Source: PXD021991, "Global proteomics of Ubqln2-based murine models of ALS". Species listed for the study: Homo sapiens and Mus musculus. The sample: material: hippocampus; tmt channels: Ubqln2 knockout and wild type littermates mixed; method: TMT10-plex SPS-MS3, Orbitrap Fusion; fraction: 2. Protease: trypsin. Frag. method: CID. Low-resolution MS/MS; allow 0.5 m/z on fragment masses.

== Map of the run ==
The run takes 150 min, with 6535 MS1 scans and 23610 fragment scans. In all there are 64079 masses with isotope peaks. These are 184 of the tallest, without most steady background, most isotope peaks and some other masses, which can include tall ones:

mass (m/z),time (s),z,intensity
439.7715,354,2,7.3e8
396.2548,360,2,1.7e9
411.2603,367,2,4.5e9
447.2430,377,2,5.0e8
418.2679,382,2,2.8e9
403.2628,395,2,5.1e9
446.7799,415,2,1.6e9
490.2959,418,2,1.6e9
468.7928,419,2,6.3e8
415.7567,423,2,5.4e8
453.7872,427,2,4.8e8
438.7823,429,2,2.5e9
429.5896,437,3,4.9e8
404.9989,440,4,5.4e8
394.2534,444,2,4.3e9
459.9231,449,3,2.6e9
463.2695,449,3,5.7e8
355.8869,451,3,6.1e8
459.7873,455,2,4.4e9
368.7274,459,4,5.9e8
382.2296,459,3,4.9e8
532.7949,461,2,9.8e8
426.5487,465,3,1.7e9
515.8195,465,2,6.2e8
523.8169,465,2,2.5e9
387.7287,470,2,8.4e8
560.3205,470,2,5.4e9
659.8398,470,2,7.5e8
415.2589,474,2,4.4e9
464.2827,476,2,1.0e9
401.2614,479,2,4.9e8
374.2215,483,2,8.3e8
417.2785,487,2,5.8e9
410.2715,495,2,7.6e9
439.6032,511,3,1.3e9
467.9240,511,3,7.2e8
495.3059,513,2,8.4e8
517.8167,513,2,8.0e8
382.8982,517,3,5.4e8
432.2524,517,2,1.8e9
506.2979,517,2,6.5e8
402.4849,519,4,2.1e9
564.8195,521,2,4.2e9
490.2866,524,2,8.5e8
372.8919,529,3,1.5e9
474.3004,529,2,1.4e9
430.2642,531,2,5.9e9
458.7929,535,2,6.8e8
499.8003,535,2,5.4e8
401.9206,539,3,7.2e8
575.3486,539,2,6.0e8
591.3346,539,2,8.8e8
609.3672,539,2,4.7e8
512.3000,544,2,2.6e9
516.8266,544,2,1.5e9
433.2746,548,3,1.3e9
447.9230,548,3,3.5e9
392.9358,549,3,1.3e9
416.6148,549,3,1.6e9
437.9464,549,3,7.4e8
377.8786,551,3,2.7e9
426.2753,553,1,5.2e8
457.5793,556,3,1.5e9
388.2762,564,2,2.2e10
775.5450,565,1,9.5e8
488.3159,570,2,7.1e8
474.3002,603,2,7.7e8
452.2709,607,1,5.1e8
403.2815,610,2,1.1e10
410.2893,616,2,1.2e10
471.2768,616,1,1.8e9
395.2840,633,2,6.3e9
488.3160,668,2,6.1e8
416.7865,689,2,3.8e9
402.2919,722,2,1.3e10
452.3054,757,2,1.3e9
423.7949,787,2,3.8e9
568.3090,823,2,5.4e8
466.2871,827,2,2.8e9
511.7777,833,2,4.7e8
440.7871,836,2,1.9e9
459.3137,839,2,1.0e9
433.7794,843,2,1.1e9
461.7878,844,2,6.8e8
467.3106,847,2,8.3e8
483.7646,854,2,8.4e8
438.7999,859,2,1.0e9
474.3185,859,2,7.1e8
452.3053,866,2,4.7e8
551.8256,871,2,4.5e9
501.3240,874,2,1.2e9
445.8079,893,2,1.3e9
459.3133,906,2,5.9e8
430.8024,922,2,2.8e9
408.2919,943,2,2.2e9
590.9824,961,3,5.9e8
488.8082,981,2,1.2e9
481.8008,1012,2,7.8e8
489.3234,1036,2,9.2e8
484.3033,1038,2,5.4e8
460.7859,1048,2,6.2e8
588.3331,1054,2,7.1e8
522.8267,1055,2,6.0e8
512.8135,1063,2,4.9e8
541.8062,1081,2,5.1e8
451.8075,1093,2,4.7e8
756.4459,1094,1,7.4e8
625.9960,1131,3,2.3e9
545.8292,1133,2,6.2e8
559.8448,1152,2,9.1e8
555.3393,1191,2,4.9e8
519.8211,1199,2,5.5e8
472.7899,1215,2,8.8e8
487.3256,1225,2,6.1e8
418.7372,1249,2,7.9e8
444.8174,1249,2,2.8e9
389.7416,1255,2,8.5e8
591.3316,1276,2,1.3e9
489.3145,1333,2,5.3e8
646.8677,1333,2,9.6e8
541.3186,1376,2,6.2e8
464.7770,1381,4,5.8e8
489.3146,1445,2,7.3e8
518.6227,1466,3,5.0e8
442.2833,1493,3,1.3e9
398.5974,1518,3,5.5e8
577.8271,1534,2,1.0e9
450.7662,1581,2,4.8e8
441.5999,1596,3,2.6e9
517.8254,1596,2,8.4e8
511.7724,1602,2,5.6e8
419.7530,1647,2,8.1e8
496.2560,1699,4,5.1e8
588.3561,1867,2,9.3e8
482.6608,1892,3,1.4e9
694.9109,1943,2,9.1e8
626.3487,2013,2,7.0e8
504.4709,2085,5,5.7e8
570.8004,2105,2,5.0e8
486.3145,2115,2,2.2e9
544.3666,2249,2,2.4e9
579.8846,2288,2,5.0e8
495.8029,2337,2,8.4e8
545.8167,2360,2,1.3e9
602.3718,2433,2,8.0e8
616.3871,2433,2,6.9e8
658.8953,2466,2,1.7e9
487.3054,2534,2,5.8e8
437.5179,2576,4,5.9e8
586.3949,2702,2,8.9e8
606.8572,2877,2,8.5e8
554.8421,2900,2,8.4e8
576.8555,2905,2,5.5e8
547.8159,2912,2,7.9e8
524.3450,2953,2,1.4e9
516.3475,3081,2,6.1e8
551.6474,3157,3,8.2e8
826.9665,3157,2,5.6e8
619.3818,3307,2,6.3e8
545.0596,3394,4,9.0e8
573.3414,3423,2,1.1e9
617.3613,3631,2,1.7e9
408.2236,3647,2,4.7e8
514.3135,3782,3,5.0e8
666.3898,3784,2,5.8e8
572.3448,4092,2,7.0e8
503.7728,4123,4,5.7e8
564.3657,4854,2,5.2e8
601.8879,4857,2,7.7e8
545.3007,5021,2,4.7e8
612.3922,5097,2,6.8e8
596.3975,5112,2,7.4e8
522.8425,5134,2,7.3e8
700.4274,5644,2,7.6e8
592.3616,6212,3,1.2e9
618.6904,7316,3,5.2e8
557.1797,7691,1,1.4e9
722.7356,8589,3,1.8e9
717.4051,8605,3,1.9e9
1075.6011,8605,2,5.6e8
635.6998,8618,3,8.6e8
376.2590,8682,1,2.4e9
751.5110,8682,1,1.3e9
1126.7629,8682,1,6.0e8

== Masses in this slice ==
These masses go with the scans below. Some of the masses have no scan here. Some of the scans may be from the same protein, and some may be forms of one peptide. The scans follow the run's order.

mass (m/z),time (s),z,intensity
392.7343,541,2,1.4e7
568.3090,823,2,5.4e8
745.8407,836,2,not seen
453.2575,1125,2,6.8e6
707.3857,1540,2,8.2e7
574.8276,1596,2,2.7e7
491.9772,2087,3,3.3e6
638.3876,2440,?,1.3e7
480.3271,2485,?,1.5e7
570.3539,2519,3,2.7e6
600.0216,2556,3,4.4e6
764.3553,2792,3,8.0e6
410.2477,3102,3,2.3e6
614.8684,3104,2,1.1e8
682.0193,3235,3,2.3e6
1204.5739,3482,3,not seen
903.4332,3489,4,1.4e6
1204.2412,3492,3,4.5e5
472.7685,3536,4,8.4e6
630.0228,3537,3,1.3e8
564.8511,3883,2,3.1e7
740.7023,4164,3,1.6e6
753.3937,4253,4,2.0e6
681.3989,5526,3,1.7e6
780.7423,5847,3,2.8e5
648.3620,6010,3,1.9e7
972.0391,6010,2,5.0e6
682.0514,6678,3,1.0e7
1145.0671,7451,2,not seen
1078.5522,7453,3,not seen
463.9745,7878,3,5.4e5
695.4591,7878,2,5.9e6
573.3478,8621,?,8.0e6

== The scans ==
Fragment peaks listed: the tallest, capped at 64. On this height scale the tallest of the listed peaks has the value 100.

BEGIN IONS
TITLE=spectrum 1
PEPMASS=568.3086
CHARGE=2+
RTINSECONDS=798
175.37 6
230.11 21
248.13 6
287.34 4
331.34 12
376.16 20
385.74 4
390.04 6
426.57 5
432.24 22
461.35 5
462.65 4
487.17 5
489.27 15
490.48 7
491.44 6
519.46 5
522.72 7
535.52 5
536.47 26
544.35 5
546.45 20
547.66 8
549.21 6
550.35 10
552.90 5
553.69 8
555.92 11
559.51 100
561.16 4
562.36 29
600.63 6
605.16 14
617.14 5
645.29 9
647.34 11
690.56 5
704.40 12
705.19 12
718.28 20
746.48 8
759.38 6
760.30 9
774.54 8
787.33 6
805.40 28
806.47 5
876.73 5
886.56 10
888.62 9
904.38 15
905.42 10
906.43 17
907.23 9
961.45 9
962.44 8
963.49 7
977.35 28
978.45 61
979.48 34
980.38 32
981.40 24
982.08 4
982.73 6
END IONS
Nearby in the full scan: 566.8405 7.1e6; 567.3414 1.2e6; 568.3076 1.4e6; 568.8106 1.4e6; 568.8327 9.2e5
ID: [+229.1629]-TC[+57.0215]NISVGR
Reliability: high
Lower-ranked matches: -
Source protein: Phytanoyl-CoA hydroxylase-interacting protein (Phyhip, Q8K0S0) (or a close relative)
Fragment assignments: 331.34 y3 or b1; 559.51 precursor-H2O^2+; 605.16 b3; 645.29 y6; 718.28 b4; 805.40 y7 or b5; 886.56 b6-H2O; 904.38 b6; 905.42 b6 13C; 961.45 b7

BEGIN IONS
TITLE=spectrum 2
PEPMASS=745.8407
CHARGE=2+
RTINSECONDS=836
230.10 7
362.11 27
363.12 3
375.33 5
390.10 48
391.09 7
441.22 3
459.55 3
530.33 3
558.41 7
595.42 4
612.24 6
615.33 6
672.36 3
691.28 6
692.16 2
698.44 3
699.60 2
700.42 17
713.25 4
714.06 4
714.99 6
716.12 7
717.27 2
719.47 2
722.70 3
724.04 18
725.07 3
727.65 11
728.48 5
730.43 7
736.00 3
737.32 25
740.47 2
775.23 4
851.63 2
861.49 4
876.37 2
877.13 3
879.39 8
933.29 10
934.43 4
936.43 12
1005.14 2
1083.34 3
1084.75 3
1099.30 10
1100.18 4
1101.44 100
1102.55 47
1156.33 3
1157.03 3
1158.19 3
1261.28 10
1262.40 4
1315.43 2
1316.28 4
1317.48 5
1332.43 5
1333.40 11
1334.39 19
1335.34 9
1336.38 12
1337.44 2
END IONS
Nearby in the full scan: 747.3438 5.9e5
ID: [+229.1629]-C[+57.0215]PAGTYGYGC[+57.0215]R
Reliability: high
Lower-ranked matches: -
Source protein: Multiple epidermal growth factor-like domains protein 10 (Megf10, Q6DIB5)
Fragment assignments: 362.11 a1; 390.10 b1; 391.09 b1 13C; 530.33 a3; 558.41 b3; 612.24 y5; 615.33 b4; 698.44 b5-H2O; 775.23 y6; 861.49 b6-H2O; 876.37 y7; 879.39 b6; 933.29 y8; 934.43 y8 13C; 936.43 b7; 1083.34 y10-H2O; 1099.30 b8; 1100.18 b8 13C; 1101.44 y10; 1102.55 y10 13C; 1156.33 b9

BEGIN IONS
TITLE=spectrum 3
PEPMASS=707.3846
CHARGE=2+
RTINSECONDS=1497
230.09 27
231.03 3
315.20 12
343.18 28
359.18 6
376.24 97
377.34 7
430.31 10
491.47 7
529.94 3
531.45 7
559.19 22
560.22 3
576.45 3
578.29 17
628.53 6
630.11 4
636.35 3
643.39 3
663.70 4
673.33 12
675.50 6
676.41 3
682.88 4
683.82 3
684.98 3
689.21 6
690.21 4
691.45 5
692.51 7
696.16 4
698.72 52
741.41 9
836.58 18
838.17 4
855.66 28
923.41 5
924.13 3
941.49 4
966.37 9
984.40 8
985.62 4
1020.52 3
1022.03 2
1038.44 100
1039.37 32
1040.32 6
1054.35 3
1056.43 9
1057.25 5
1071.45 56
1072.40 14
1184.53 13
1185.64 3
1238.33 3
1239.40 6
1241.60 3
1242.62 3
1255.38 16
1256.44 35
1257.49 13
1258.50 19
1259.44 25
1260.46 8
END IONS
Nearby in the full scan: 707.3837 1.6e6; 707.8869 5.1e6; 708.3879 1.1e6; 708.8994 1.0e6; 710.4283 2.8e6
ID: [+229.1629]-ISENYSDK[+229.1629]
Reliability: high
Lower-ranked matches: -
Source protein: Electrogenic sodium bicarbonate cotransporter 1 (Slc4a4, O88343)
Fragment assignments: 315.20 a1; 343.18 b1; 359.18 y1-NH3; 376.24 y1; 377.34 y1 13C; 430.31 b2; 559.19 b3; 578.29 y3; 673.33 b4; 698.72 precursor-H2O^2+; 741.41 y4; 836.58 b5; 923.41 b6; 966.37 y6-H2O; 984.40 y6; 1020.52 b7-H2O; 1038.44 b7; 1039.37 b7 13C; 1054.35 y7-NH3; 1071.45 y7; 1072.40 y7 13C

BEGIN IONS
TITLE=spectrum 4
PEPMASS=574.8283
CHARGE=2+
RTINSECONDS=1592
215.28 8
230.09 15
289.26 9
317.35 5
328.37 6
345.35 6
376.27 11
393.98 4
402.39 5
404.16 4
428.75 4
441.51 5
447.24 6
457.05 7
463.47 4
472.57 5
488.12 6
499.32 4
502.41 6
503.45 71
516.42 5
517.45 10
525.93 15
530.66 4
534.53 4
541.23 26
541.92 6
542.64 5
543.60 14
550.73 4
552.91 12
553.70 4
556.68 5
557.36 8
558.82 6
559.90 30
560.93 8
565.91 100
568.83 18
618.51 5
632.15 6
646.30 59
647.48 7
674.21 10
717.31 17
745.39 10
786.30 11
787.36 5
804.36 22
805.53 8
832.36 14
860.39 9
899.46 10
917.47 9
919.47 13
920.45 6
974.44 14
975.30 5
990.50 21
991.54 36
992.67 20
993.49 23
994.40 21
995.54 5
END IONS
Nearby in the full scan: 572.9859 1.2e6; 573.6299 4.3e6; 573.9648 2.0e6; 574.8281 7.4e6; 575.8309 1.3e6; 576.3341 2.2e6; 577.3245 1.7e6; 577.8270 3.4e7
ID: [+229.1629]-SSLEASLGR
Reliability: high
Lower-ranked matches: -
Source protein: Coiled-coil domain-containing protein 177 (Ccdc177, Q3UHB8)
Fragment assignments: 289.26 a1; 376.27 a2; 404.16 b2; 499.32 b3-H2O; 503.45 y5; 565.91 precursor-H2O^2+; 646.30 b4; 647.48 b4 13C; 717.31 b5; 745.39 y7; 786.30 b6-H2O; 787.36 b6-H2O 13C; 804.36 b6; 805.53 b6 13C; 832.36 y8; 899.46 b7-H2O; 917.47 b7; 974.44 b8; 975.30 b8 13C

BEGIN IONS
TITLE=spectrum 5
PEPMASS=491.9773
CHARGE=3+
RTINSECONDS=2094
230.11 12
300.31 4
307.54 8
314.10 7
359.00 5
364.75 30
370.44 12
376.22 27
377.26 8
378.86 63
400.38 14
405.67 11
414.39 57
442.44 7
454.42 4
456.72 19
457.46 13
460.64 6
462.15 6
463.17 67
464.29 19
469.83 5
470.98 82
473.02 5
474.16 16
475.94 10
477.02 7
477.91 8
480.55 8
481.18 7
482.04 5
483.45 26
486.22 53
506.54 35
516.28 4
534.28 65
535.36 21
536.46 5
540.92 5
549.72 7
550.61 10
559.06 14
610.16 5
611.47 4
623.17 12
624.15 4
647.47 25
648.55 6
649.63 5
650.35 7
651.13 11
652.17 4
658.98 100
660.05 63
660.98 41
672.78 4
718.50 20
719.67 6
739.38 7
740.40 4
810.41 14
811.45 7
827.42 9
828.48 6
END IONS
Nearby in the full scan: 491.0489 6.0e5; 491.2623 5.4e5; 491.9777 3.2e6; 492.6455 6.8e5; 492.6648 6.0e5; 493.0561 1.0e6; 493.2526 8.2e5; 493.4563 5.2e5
ID: [+229.1629]-RLQEALASK[+229.1629]
Reliability: high
Lower-ranked matches: -
Source protein: Golgin subfamily A member 3 (Golga3, P55937)
Fragment assignments: 376.22 y1; 377.26 y1 13C; 378.86 b4^2+; 414.39 b5^2+; 463.17 y2; 464.29 y2 13C; 470.98 b6^2+; 486.22 precursor-H2O^3+; 506.54 b7^2+; 516.28 y3-H2O; 534.28 y3; 535.36 y3 13C; 647.47 y4; 648.55 y4 13C; 718.50 y5; 719.67 y5 13C; 827.42 b5

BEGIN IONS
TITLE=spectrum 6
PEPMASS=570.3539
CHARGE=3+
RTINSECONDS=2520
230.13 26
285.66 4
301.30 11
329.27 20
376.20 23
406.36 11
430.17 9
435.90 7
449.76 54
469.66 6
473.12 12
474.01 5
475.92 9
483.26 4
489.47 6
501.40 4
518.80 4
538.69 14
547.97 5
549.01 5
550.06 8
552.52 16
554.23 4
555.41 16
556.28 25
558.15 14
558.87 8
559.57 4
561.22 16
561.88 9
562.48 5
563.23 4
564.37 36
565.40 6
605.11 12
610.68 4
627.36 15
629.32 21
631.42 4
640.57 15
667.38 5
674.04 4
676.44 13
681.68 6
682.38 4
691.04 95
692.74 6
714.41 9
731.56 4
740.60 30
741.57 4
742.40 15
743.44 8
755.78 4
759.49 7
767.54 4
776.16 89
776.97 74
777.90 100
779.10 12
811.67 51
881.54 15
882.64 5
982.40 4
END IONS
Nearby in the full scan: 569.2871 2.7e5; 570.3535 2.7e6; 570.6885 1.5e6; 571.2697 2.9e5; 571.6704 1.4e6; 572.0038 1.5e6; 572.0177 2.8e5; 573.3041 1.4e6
ID: [+229.1629]-VTAGALRPSGPPK[+229.1629]
Reliability: high
Lower-ranked matches: -
Source protein: Sickle tail protein (Skt, A2AQ25)
Fragment assignments: 285.66 y3^2+; 301.30 a1; 329.27 b1; 376.20 y1; 406.36 y6^2+; 430.17 b2; 449.76 b7^2+; 473.12 y2; 474.01 y2 13C; 483.26 b3-H2O; 501.40 b3; 558.15 b4; 561.22 b10-H2O^2+; 564.37 precursor-H2O^3+; 605.11 y10^2+; 627.36 y4; 629.32 b5; 640.57 y11^2+; 667.38 b12^2+; 691.04 y12^2+; 714.41 y5; 742.40 b6; 743.44 b6 13C; 811.67 y6

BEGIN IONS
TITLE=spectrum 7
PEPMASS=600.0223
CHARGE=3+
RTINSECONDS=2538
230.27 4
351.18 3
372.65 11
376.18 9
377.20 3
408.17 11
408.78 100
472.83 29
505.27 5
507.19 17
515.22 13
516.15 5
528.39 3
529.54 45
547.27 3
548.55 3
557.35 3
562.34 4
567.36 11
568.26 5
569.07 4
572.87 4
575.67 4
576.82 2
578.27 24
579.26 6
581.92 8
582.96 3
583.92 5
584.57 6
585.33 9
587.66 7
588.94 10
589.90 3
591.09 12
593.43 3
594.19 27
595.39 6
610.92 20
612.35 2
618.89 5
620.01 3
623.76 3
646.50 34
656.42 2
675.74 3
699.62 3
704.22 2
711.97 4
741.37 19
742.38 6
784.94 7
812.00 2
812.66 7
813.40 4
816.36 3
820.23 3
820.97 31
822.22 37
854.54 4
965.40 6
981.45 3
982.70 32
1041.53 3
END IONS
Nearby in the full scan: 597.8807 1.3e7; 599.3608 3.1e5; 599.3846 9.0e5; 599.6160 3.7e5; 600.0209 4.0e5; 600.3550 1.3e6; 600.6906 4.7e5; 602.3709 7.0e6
ID: [+229.1629]-K[+229.1629]NDQIYAMK[+229.1629]
Reliability: high
Lower-ranked matches: -
Source protein: Protein kinase C zeta type (Prkcz, Q02956)
Fragment assignments: 376.18 y1; 377.20 y1 13C; 408.78 b3^2+; 472.83 b4^2+; 507.19 y2; 529.54 b5^2+; 578.27 y3; 579.26 y3 13C; 594.19 precursor-H2O^3+; 610.92 b6^2+; 646.50 b7^2+; 711.97 b8^2+; 741.37 y4; 742.38 y4 13C; 816.36 b3; 854.54 y5; 982.70 y6

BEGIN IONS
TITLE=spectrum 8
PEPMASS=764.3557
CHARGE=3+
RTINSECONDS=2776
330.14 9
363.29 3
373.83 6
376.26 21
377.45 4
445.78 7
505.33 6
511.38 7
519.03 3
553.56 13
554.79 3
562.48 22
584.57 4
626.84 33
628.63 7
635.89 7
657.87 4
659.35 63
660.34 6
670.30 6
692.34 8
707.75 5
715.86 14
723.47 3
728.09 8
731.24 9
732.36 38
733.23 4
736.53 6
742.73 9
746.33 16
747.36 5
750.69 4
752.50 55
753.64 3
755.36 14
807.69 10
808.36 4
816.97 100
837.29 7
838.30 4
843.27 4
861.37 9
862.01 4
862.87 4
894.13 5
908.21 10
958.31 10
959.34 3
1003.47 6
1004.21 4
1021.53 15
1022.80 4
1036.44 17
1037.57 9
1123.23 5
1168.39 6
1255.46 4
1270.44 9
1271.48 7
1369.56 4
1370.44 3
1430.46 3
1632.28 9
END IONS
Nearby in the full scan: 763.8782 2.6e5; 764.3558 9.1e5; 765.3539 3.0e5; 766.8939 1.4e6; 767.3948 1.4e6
ID: [+229.1629]-SMC[+57.0215]QTAQSFC[+57.0215]DSPGEK[+229.1629]
Reliability: high
Lower-ranked matches: -
Source protein: Vacuolar protein sorting-associated protein 51 homolog (Vps51, Q3UVL4)
Fragment assignments: 330.14 y4^2+; 373.83 y5^2+; 376.26 y1; 377.45 y1 13C; 505.33 y2; 511.38 y7^2+; 562.48 b8^2+ or y3; 626.84 b9-H2O^2+; 635.89 b9^2+; 659.35 y4; 660.34 y4 13C; 692.34 y10^2+; 715.86 b10^2+; 728.09 y11^2+; 746.33 y5; 747.36 y5 13C; 807.69 b12-H2O^2+; 816.97 b12^2+; 837.29 b5; 838.30 b5 13C; 861.37 y6; 908.21 b6; 958.31 b15^2+; 1003.47 y7-H2O; 1021.53 y7; 1036.44 b7; 1037.57 b7 13C; 1168.39 y8; 1255.46 y9; 1270.44 b9; 1271.48 b9 13C; 1430.46 b10

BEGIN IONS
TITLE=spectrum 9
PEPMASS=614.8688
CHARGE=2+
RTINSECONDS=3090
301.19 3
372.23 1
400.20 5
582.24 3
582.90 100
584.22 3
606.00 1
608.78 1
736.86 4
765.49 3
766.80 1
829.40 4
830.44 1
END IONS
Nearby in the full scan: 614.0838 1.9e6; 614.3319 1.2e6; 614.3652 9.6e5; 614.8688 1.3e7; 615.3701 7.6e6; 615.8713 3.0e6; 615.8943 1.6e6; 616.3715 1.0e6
ID: [+229.1629]-AVPLPM[+15.9949]TVR
Reliability: fairly high
Lower-ranked matches: -
Source protein: Phytanoyl-CoA hydroxylase-interacting protein (Phyhip, Q8K0S0) (or a close relative)
Fragment assignments: 301.19 b1; 372.23 a2; 400.20 b2; 582.24 a4; 829.40 y7; 830.44 y7 13C

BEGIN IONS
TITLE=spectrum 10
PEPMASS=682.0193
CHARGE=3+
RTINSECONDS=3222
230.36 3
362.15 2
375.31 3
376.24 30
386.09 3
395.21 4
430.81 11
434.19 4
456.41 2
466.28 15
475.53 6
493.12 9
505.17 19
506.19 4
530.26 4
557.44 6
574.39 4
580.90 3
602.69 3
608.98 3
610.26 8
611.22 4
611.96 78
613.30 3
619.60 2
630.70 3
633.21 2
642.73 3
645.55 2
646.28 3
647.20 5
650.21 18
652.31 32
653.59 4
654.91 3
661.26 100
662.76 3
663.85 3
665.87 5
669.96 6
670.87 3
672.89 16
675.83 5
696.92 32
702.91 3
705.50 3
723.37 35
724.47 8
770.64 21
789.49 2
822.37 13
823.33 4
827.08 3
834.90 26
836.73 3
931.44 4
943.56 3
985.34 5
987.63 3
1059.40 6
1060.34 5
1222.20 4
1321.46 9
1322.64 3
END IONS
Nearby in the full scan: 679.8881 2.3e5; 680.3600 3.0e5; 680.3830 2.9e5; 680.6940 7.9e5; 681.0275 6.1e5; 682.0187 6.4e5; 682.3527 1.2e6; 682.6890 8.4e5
ID: [+229.1629]-GTDASQAAQYVAM[+15.9949]EK[+229.1629]
Reliability: high
Lower-ranked matches: -
Source protein: Sickle tail protein (Skt, A2AQ25)
Fragment assignments: 362.15 y4^2+; 376.24 y1; 430.81 b7^2+; 466.28 b8^2+; 493.12 y6^2+; 505.17 y2; 506.19 y2 13C; 530.26 b9^2+; 557.44 y7^2+; 602.69 b10-H2O^2+; 611.96 b10^2+; 633.21 a5; 652.31 y3; 661.26 b5 or b11^2+; 696.92 b12^2+; 723.37 y4; 724.47 y4 13C; 770.64 b13^2+; 822.37 y5; 823.33 y5 13C; 834.90 b14^2+; 931.44 b8; 985.34 y6; 1059.40 b9; 1060.34 b9 13C; 1321.46 b11; 1322.64 b11 13C

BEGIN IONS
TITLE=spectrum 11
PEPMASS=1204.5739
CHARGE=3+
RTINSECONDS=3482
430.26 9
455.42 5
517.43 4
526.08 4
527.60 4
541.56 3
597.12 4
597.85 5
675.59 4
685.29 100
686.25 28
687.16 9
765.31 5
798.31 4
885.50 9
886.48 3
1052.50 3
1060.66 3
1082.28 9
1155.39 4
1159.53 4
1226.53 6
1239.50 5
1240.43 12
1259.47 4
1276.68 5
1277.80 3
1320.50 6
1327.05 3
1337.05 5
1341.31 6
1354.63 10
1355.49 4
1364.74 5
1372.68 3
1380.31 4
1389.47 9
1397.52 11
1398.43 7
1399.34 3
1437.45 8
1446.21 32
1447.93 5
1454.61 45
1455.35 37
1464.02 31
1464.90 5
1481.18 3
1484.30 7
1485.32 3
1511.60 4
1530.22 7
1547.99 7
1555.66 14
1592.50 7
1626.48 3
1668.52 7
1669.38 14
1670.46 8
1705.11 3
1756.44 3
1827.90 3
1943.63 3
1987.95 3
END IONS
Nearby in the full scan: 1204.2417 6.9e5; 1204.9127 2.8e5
ID: [+229.1629]-GPAAAPASASASASASALSGGSSSSC[+57.0215]SSSSSLPASPASR as its M+1 isotope
Reliability: fairly high
Lower-ranked matches: -
Source protein: Coiled-coil domain-containing protein 177 (Ccdc177, Q3UHB8)
Fragment assignments: 430.26 y4; 526.08 b4; 597.12 b5; 685.29 y7; 686.25 y7 13C; 765.31 b7; 798.31 y8; 885.50 y9; 886.48 y9 13C; 1239.50 b13; 1276.68 b28^2+; 1354.63 b30-H2O^2+; 1380.31 y31^2+; 1397.52 b15; 1398.43 b15 13C; 1454.61 b32-H2O^2+; 1464.02 b32^2+; 1555.66 b17

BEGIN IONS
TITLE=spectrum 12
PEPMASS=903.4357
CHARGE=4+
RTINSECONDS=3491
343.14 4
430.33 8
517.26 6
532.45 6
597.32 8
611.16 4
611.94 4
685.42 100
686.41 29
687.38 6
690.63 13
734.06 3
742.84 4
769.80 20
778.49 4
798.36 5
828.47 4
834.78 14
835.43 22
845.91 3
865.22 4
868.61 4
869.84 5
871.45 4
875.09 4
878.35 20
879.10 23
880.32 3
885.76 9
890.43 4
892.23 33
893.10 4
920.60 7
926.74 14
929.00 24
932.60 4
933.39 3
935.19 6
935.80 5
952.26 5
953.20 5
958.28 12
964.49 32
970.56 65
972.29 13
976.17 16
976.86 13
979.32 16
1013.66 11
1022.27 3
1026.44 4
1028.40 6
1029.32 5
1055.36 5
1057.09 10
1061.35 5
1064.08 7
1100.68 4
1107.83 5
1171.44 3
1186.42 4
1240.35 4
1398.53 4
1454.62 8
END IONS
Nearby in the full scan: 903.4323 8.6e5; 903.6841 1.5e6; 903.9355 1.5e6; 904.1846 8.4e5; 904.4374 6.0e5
ID: [+229.1629]-GPAAAPASASASASASALSGGSSSSC[+57.0215]SSSSSLPASPASR
Reliability: fairly high
Lower-ranked matches: -
Source protein: Coiled-coil domain-containing protein 177 (Ccdc177, Q3UHB8)
Fragment assignments: 430.33 y4; 517.26 y5; 597.32 b5; 685.42 y7; 686.41 y7 13C; 798.36 y8; 835.43 b8-NH3 or b18^2+; 871.45 y18^2+; 878.35 b19^2+; 885.76 y9; 926.74 b21-H2O^2+; 972.29 y21^2+; 979.32 b22^2+; 1013.66 b23-H2O^2+; 1057.09 b24-H2O^2+; 1064.08 y23^2+; 1107.83 y24^2+

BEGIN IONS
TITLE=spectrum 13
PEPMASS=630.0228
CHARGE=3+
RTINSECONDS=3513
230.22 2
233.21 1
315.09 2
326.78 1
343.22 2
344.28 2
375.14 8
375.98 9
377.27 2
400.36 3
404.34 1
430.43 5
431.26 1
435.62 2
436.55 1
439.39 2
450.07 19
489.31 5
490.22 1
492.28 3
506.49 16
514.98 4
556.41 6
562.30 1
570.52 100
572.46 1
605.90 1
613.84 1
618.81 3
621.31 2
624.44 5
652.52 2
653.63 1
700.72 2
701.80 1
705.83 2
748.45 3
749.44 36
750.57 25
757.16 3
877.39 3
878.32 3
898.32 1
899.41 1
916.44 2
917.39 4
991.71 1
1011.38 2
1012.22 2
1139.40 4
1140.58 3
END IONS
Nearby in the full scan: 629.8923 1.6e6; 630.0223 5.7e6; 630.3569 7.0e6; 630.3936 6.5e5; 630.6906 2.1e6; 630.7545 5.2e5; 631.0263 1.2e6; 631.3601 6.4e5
ID: [+229.1629]-THC[+57.0215]GNVLQPYLK[+229.1629]
Reliability: high
Lower-ranked matches: -
Source protein: Phytanoyl-CoA hydroxylase-interacting protein (Phyhip, Q8K0S0)
Fragment assignments: 375.14 y4^2+; 375.98 y1; 400.36 b5^2+; 450.07 b2-H2O or b6^2+; 489.31 y2; 490.22 y2 13C; 506.49 b7^2+; 570.52 b8^2+; 618.81 b9^2+; 652.52 y3; 653.63 y3 13C; 749.44 y4; 757.16 b11^2+; 877.39 y5; 1011.38 b7; 1139.40 b8; 1140.58 b8 13C

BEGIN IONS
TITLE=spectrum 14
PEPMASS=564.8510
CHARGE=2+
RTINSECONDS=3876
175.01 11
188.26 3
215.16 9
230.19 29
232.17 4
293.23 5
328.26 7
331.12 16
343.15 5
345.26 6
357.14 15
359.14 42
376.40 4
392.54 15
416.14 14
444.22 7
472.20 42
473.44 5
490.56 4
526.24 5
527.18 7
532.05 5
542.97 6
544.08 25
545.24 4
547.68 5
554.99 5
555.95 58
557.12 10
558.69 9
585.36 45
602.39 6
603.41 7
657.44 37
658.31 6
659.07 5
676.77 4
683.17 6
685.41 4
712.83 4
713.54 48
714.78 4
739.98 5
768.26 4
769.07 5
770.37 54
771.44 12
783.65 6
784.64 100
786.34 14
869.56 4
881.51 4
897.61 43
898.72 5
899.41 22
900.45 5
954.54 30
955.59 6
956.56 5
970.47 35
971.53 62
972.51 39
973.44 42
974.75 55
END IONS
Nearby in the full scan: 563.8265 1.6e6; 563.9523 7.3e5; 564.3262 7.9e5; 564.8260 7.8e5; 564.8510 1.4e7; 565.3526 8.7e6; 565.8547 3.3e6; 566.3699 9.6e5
ID: [+229.1629]-ELLQAIGR
Reliability: high
Lower-ranked matches: -
Source protein: Coiled-coil domain-containing protein 177 (Ccdc177, Q3UHB8)
Fragment assignments: 175.01 y1; 215.16 y2-NH3; 232.17 y2; 331.12 a1; 345.26 y3; 359.14 b1; 416.14 y4; 444.22 a2; 472.20 b2; 526.24 y5-H2O; 527.18 y5-NH3; 544.08 y5; 545.24 y5 13C; 555.95 precursor-H2O^2+; 585.36 b3; 657.44 y6; 658.31 y6 13C; 685.41 a4; 713.54 b4; 770.37 y7; 771.44 y7 13C; 784.64 b5; 869.56 a6; 897.61 b6; 898.72 b6 13C; 954.54 b7; 955.59 b7 13C

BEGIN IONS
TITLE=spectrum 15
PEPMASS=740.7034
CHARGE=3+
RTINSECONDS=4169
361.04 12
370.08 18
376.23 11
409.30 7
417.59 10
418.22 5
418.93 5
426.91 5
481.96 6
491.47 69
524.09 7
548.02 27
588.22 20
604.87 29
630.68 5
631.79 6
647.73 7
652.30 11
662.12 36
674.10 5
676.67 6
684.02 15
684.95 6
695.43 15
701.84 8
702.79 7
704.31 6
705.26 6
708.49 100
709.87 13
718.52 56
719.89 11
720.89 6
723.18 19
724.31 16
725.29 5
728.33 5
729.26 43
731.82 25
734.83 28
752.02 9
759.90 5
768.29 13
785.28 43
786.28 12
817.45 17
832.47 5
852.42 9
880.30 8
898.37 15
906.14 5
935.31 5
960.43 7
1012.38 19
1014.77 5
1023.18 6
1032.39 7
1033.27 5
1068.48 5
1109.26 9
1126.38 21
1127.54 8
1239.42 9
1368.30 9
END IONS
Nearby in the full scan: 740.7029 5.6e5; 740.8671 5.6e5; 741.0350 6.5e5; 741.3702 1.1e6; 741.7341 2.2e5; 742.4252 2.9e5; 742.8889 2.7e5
ID: [+229.1629]-STPHSIEINNITC[+57.0215]DSFR
Reliability: high
Lower-ranked matches: -
Source protein: Phytanoyl-CoA hydroxylase-interacting protein (Phyhip, Q8K0S0)
Fragment assignments: 370.08 b5^2+; 409.30 y3; 418.22 b2; 426.91 b6^2+; 491.47 b7^2+; 524.09 y4; 548.02 b8^2+; 604.87 b9^2+; 652.30 b4; 662.12 b10^2+; 709.87 b11-NH3^2+ or b11-H2O^2+; 718.52 b11^2+; 734.83 precursor-H2O^3+; 759.90 b12-H2O^2+; 785.28 y6; 786.28 y6 13C; 852.42 b6; 880.30 y7-H2O; 898.37 y7; 1012.38 y8; 1126.38 y9; 1127.54 y9 13C; 1239.42 y10

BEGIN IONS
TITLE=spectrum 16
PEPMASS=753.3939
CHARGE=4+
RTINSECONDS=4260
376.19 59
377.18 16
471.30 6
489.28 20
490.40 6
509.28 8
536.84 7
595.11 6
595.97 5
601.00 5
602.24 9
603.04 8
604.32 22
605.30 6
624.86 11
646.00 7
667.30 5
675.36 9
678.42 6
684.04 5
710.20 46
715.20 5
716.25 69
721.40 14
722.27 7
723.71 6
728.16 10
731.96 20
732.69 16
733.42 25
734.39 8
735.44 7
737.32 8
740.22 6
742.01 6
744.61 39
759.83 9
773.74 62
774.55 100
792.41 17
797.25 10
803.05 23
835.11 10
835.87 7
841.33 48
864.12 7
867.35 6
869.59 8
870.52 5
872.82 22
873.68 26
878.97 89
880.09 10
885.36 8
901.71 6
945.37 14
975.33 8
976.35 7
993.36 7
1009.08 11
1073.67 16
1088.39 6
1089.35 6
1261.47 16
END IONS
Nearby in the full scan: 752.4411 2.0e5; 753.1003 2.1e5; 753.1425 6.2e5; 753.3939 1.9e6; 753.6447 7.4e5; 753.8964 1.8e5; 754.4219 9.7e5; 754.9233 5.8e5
ID: [+229.1629]-K[+229.1629]LDEQMSQQPTGSQEMEDLK[+229.1629] as its M+1 isotope
Reliability: high
Lower-ranked matches: -
Source protein: Golgin subfamily A member 3 (Golga3, P55937)
Fragment assignments: 376.19 y1; 377.18 y1 13C; 471.30 y2-H2O; 489.28 y2; 490.40 y2 13C; 536.84 b5^2+; 602.24 b6^2+; 604.32 y3; 605.30 y3 13C; 646.00 b7^2+; 684.04 y10^2+; 710.20 b8^2+; 732.69 y11^2+; 733.42 y4; 734.39 y4 13C; 773.74 b9^2+; 872.82 b11^2+; 901.71 b12^2+; 945.37 b13^2+; 975.33 y6-H2O; 993.36 y6; 1009.08 b14^2+; 1073.67 b15^2+; 1261.47 b18^2+

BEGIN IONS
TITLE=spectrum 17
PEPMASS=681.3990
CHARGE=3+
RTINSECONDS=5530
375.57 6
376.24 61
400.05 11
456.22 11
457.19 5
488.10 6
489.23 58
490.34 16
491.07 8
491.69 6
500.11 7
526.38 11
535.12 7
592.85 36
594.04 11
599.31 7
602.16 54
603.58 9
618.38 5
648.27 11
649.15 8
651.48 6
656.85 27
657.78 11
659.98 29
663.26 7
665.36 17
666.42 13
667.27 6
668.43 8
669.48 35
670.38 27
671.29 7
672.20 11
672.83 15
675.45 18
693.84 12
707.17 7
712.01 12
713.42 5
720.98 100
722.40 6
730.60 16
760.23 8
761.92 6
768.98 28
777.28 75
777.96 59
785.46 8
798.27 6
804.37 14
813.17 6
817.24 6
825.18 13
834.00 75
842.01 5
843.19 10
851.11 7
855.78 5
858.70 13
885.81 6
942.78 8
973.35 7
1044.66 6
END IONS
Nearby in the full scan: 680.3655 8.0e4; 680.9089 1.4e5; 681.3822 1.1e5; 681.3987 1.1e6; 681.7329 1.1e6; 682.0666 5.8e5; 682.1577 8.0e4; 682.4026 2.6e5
ID: [+229.1629]-INHGFLSADQQLIK[+229.1629]
Reliability: high
Lower-ranked matches: -
Source protein: Collagen alpha-1(XXV) chain (Col25a1, Q99MQ5)
Fragment assignments: 376.24 y1; 456.22 b6^2+; 489.23 y2; 490.34 y2 13C; 526.38 b8-H2O^2+; 592.85 b9^2+; 602.16 y3; 651.48 b4; 656.85 b10^2+; 675.45 precursor-H2O^3+; 712.01 b11-H2O^2+; 713.42 y4-NH3; 720.98 b11^2+; 730.60 y4; 777.28 b12^2+; 798.27 b5; 834.00 b13^2+; 858.70 y5; 1044.66 y7

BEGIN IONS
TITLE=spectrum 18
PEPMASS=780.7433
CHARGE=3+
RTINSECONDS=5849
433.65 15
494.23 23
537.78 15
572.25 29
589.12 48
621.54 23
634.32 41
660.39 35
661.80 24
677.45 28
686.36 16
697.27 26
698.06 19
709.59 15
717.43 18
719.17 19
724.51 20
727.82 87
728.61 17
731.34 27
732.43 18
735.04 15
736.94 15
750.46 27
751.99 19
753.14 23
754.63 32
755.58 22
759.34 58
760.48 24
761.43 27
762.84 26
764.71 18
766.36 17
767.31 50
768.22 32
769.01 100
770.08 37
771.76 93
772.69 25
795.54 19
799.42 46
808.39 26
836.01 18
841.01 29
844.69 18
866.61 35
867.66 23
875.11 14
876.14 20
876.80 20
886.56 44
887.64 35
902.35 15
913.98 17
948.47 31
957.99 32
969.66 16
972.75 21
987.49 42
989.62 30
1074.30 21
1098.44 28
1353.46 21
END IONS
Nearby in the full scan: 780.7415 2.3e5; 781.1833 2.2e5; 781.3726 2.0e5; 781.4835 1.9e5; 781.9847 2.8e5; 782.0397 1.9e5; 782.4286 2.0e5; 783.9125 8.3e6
ID: [+229.1629]-LQVSAASPDPASPMVAGEDRL
Reliability: fairly high
Lower-ranked matches: -
Source protein: Dual 3',5'-cyclic-AMP and -GMP phosphodiesterase 11A (Pde11a, P0C1Q2)
Fragment assignments: 494.23 y9^2+; 537.78 y10^2+; 572.25 y5-NH3; 589.12 y5; 634.32 b11^2+; 660.39 y6; 677.45 b12^2+; 727.82 y14^2+; 759.34 y7; 760.48 y7 13C; 771.76 y15^2+; 799.42 b6; 841.01 b15^2+; 876.80 b16^2+ or y18-H2O^2+; 886.56 b7; 969.66 b18^2+; 987.49 y9; 1074.30 y10; 1098.44 b9

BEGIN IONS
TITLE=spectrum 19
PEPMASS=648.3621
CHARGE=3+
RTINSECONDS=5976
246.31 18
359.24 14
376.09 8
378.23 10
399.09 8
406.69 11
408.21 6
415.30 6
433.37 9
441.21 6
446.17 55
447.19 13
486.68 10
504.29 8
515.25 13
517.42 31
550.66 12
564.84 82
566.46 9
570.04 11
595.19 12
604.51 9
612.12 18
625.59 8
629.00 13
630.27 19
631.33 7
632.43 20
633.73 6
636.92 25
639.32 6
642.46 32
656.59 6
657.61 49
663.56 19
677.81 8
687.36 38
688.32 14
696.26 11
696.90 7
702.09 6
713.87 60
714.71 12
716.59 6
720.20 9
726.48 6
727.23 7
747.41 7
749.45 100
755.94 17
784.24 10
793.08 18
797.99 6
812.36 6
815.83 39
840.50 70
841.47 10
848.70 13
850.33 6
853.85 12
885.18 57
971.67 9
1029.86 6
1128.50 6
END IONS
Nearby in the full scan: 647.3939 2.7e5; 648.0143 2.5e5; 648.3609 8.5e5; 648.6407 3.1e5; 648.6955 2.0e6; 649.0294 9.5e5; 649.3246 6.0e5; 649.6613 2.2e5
ID: [+229.1629]-ALGVGGAGC[+57.0215]GVQGLASLAR
Reliability: high
Lower-ranked matches: -
Source protein: F-box only protein 41 (Fbxo41, Q6NS60)
Fragment assignments: 246.31 y2; 359.24 y3; 408.21 y8^2+; 446.17 y4; 447.19 y4 13C; 486.68 y10^2+ or b9^2+; 515.25 b10^2+; 517.42 y5; 564.84 b11^2+; 566.46 y11^2+; 595.19 y12^2+; 629.00 b12^2+; 630.27 y6 or y13^2+; 642.46 precursor-H2O^3+; 657.61 b13^2+; 687.36 y7 or y15^2+; 713.87 b14^2+; 749.45 b15^2+; 784.24 b16-H2O^2+; 793.08 b16^2+; 812.36 b8; 815.83 y8; 840.50 b17-H2O^2+; 885.18 b18^2+; 971.67 y10; 1128.50 b11

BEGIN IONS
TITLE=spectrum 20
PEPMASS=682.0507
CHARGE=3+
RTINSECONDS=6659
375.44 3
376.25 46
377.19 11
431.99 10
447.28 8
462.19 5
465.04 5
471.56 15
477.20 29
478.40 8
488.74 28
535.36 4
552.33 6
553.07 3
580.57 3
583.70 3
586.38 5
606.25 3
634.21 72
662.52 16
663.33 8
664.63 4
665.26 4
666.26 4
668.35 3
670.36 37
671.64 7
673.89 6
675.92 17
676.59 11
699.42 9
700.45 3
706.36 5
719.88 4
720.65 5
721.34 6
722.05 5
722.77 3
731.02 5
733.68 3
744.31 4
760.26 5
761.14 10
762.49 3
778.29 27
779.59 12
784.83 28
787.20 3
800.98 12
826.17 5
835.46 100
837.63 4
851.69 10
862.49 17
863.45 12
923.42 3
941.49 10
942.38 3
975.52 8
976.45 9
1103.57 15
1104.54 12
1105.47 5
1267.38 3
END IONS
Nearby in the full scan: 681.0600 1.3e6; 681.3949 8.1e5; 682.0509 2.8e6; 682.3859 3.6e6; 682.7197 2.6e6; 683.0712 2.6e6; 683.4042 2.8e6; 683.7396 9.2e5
ID: [+229.1629]-SLGVLYLQYGDETK[+229.1629]
Reliability: high
Lower-ranked matches: -
Source protein: Sickle tail protein (Skt, A2AQ25) (or a close relative)
Fragment assignments: 376.25 y1; 377.19 y1 13C; 477.20 y2; 478.40 y2 13C; 488.74 b7^2+; 535.36 y7^2+; 552.33 b8^2+; 586.38 b4; 606.25 y3; 634.21 b9^2+; 662.52 b10^2+; 675.92 precursor-H2O^3+; 699.42 b5; 700.45 b5 13C; 719.88 b11^2+; 721.34 y4; 778.29 y5; 779.59 y11^2+; 784.83 b12^2+; 862.49 b6; 923.42 y6-H2O; 941.49 y6; 942.38 y6 13C; 975.52 b7; 1103.57 b8; 1104.54 b8 13C

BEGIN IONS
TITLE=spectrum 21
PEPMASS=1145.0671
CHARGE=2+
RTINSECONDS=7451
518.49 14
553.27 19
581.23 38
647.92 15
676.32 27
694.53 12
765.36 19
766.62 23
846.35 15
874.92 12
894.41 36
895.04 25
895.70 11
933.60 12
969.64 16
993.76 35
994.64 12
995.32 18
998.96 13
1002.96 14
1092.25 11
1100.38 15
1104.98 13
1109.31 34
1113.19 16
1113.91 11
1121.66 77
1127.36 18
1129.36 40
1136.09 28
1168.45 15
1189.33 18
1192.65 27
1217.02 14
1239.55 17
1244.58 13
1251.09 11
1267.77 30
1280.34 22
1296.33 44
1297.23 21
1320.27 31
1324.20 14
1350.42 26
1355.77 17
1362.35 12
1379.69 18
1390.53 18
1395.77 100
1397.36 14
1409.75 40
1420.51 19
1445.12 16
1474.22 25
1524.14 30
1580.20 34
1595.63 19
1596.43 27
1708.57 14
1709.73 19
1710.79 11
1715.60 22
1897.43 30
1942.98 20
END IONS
ID: [+229.1629]-YTSIAEVQAQMEEEYLR
Reliability: high
Lower-ranked matches: -
Source protein: Striatin-interacting protein 1 (Strip1, Q8C079)
Fragment assignments: 553.27 a3; 581.23 b3; 676.32 b4-H2O; 694.53 b4; 765.36 b5; 894.41 b6; 969.64 y7; 993.76 b7; 994.64 b7 13C; 1121.66 b8; 1136.09 precursor-H2O^2+; 1168.45 y9; 1192.65 b9; 1296.33 y10; 1297.23 y10 13C; 1395.77 y11; 1595.63 y13; 1708.57 y14; 1709.73 b13; 1710.79 b13 13C

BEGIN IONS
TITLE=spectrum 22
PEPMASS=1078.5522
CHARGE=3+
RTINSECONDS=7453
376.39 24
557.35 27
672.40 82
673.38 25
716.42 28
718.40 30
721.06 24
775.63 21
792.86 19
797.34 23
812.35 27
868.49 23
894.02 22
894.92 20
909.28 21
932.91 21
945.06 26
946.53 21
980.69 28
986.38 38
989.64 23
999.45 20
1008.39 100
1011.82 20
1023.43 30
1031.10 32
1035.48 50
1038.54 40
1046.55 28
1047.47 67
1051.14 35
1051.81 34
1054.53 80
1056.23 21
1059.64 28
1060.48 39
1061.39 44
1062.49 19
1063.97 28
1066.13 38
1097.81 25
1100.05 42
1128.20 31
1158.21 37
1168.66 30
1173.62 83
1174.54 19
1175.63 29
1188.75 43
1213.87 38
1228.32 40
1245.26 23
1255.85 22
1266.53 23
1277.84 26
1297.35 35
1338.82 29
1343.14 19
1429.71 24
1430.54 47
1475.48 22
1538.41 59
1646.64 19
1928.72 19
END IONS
ID: [+229.1629]-NTLNPVWNEELTYSGITDDDITHK[+229.1629]
Reliability: fairly high
Lower-ranked matches: -
Source protein: Double C2-like domain-containing protein alpha (Doc2a, Q7TNF0)
Fragment assignments: 376.39 y1; 672.40 b4; 673.38 b4 13C; 797.34 y12^2+; 868.49 b6; 1031.10 b16^2+; 1054.53 b7; 1168.66 b8; 1173.62 y8; 1174.54 y8 13C; 1245.26 b20-H2O^2+; 1338.82 y21^2+; 1429.71 b23^2+; 1430.54 y11

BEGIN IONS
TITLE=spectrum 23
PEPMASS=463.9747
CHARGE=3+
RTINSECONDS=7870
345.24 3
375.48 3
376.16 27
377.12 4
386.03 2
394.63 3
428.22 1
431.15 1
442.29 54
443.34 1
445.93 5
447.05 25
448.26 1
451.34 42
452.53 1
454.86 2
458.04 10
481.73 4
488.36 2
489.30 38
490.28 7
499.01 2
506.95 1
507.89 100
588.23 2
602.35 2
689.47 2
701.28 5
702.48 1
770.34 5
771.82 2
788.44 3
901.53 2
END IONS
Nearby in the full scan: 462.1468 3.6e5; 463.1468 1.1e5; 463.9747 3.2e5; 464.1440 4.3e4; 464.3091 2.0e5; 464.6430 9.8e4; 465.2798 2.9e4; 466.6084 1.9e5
ID: [+229.1629]-ASSLISLLK[+229.1629]
Reliability: fairly high
Lower-ranked matches: -
Fragment assignments: 345.24 y4^2+; 376.16 y1; 377.12 y1 13C; 394.63 b6^2+; 442.29 b7-H2O^2+; 451.34 b7^2+; 489.30 y2; 490.28 y2 13C; 507.89 b8^2+; 602.35 y3; 701.28 b5; 702.48 b5 13C; 770.34 b6-H2O; 788.44 b6; 901.53 b7

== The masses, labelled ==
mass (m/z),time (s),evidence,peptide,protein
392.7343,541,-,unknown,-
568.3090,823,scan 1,[+229.1629]-TC[+57.0215]NISVGR,Phyhip (or a close relative)
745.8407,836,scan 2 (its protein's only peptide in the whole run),[+229.1629]-C[+57.0215]PAGTYGYGC[+57.0215]R,Megf10 (rests on one peptide)
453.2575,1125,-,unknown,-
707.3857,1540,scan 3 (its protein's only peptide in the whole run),[+229.1629]-ISENYSDK[+229.1629],Slc4a4 (rests on one peptide)
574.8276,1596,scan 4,[+229.1629]-SSLEASLGR,Ccdc177
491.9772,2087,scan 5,[+229.1629]-RLQEALASK[+229.1629],Golga3
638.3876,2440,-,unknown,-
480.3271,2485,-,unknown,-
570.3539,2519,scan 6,[+229.1629]-VTAGALRPSGPPK[+229.1629],Skt
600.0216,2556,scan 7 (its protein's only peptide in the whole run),[+229.1629]-K[+229.1629]NDQIYAMK[+229.1629],Prkcz (rests on one peptide)
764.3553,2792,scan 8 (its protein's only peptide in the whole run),[+229.1629]-SMC[+57.0215]QTAQSFC[+57.0215]DSPGEK[+229.1629],Vps51 (rests on one peptide)
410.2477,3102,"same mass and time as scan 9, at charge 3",[+229.1629]-AVPLPM[+15.9949]TVR,Phyhip (or a close relative)
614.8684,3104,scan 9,[+229.1629]-AVPLPM[+15.9949]TVR,Phyhip (or a close relative)
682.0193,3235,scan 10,[+229.1629]-GTDASQAAQYVAM[+15.9949]EK[+229.1629],Skt
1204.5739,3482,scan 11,[+229.1629]-GPAAAPASASASASASALSGGSSSSC[+57.0215]SSSSSLPASPASR as its M+1 isotope,Ccdc177
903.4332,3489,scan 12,[+229.1629]-GPAAAPASASASASASALSGGSSSSC[+57.0215]SSSSSLPASPASR,Ccdc177
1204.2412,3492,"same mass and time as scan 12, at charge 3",[+229.1629]-GPAAAPASASASASASALSGGSSSSC[+57.0215]SSSSSLPASPASR,Ccdc177
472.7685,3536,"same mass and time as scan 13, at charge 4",[+229.1629]-THC[+57.0215]GNVLQPYLK[+229.1629],Phyhip
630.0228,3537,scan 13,[+229.1629]-THC[+57.0215]GNVLQPYLK[+229.1629],Phyhip
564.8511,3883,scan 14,[+229.1629]-ELLQAIGR,Ccdc177
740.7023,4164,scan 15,[+229.1629]-STPHSIEINNITC[+57.0215]DSFR,Phyhip
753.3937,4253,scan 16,[+229.1629]-K[+229.1629]LDEQMSQQPTGSQEMEDLK[+229.1629] as its M+1 isotope,Golga3
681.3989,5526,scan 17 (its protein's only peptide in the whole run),[+229.1629]-INHGFLSADQQLIK[+229.1629],Col25a1 (rests on one peptide)
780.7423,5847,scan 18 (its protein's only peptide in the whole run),[+229.1629]-LQVSAASPDPASPMVAGEDRL,Pde11a (rests on one peptide)
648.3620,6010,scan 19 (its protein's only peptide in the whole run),[+229.1629]-ALGVGGAGC[+57.0215]GVQGLASLAR,Fbxo41 (rests on one peptide)
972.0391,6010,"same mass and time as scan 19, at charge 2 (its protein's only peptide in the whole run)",[+229.1629]-ALGVGGAGC[+57.0215]GVQGLASLAR,Fbxo41 (rests on one peptide)
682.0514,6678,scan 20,[+229.1629]-SLGVLYLQYGDETK[+229.1629],Skt (or a close relative)
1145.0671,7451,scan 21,[+229.1629]-YTSIAEVQAQMEEEYLR,Strip1
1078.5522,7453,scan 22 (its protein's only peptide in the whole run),[+229.1629]-NTLNPVWNEELTYSGITDDDITHK[+229.1629],Doc2a (rests on one peptide)
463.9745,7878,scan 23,[+229.1629]-ASSLISLLK[+229.1629],-
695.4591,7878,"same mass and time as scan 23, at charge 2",[+229.1629]-ASSLISLLK[+229.1629],-
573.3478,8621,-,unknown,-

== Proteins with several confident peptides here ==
- Scans 1, 9, 13 and 15: 4 peptides of Phytanoyl-CoA hydroxylase-interacting protein (Phyhip, Q8K0S0). These scans cover residues 5-21, 65-73, 154-165 and 323-330 of its 330 residues. 2 of the peptides could also come from a close relative.
- Scans 4, 11, 12 and 14: 3 peptides of Coiled-coil domain-containing protein 177 (Ccdc177, Q3UHB8). These scans cover residues 165-203, 531-539 and 641-648 of its 706 residues.
- Scans 5 and 16: 2 peptides of Golgin subfamily A member 3 (Golga3, P55937). These scans cover residues 1005-1013 and 1267-1286 of its 1487 residues.
- Scans 6, 10 and 20: 3 peptides of Sickle tail protein (Skt, A2AQ25). These scans cover residues 183-196, 828-842 and 1207-1219 of its 1946 residues. 1 of the peptides could also come from a close relative.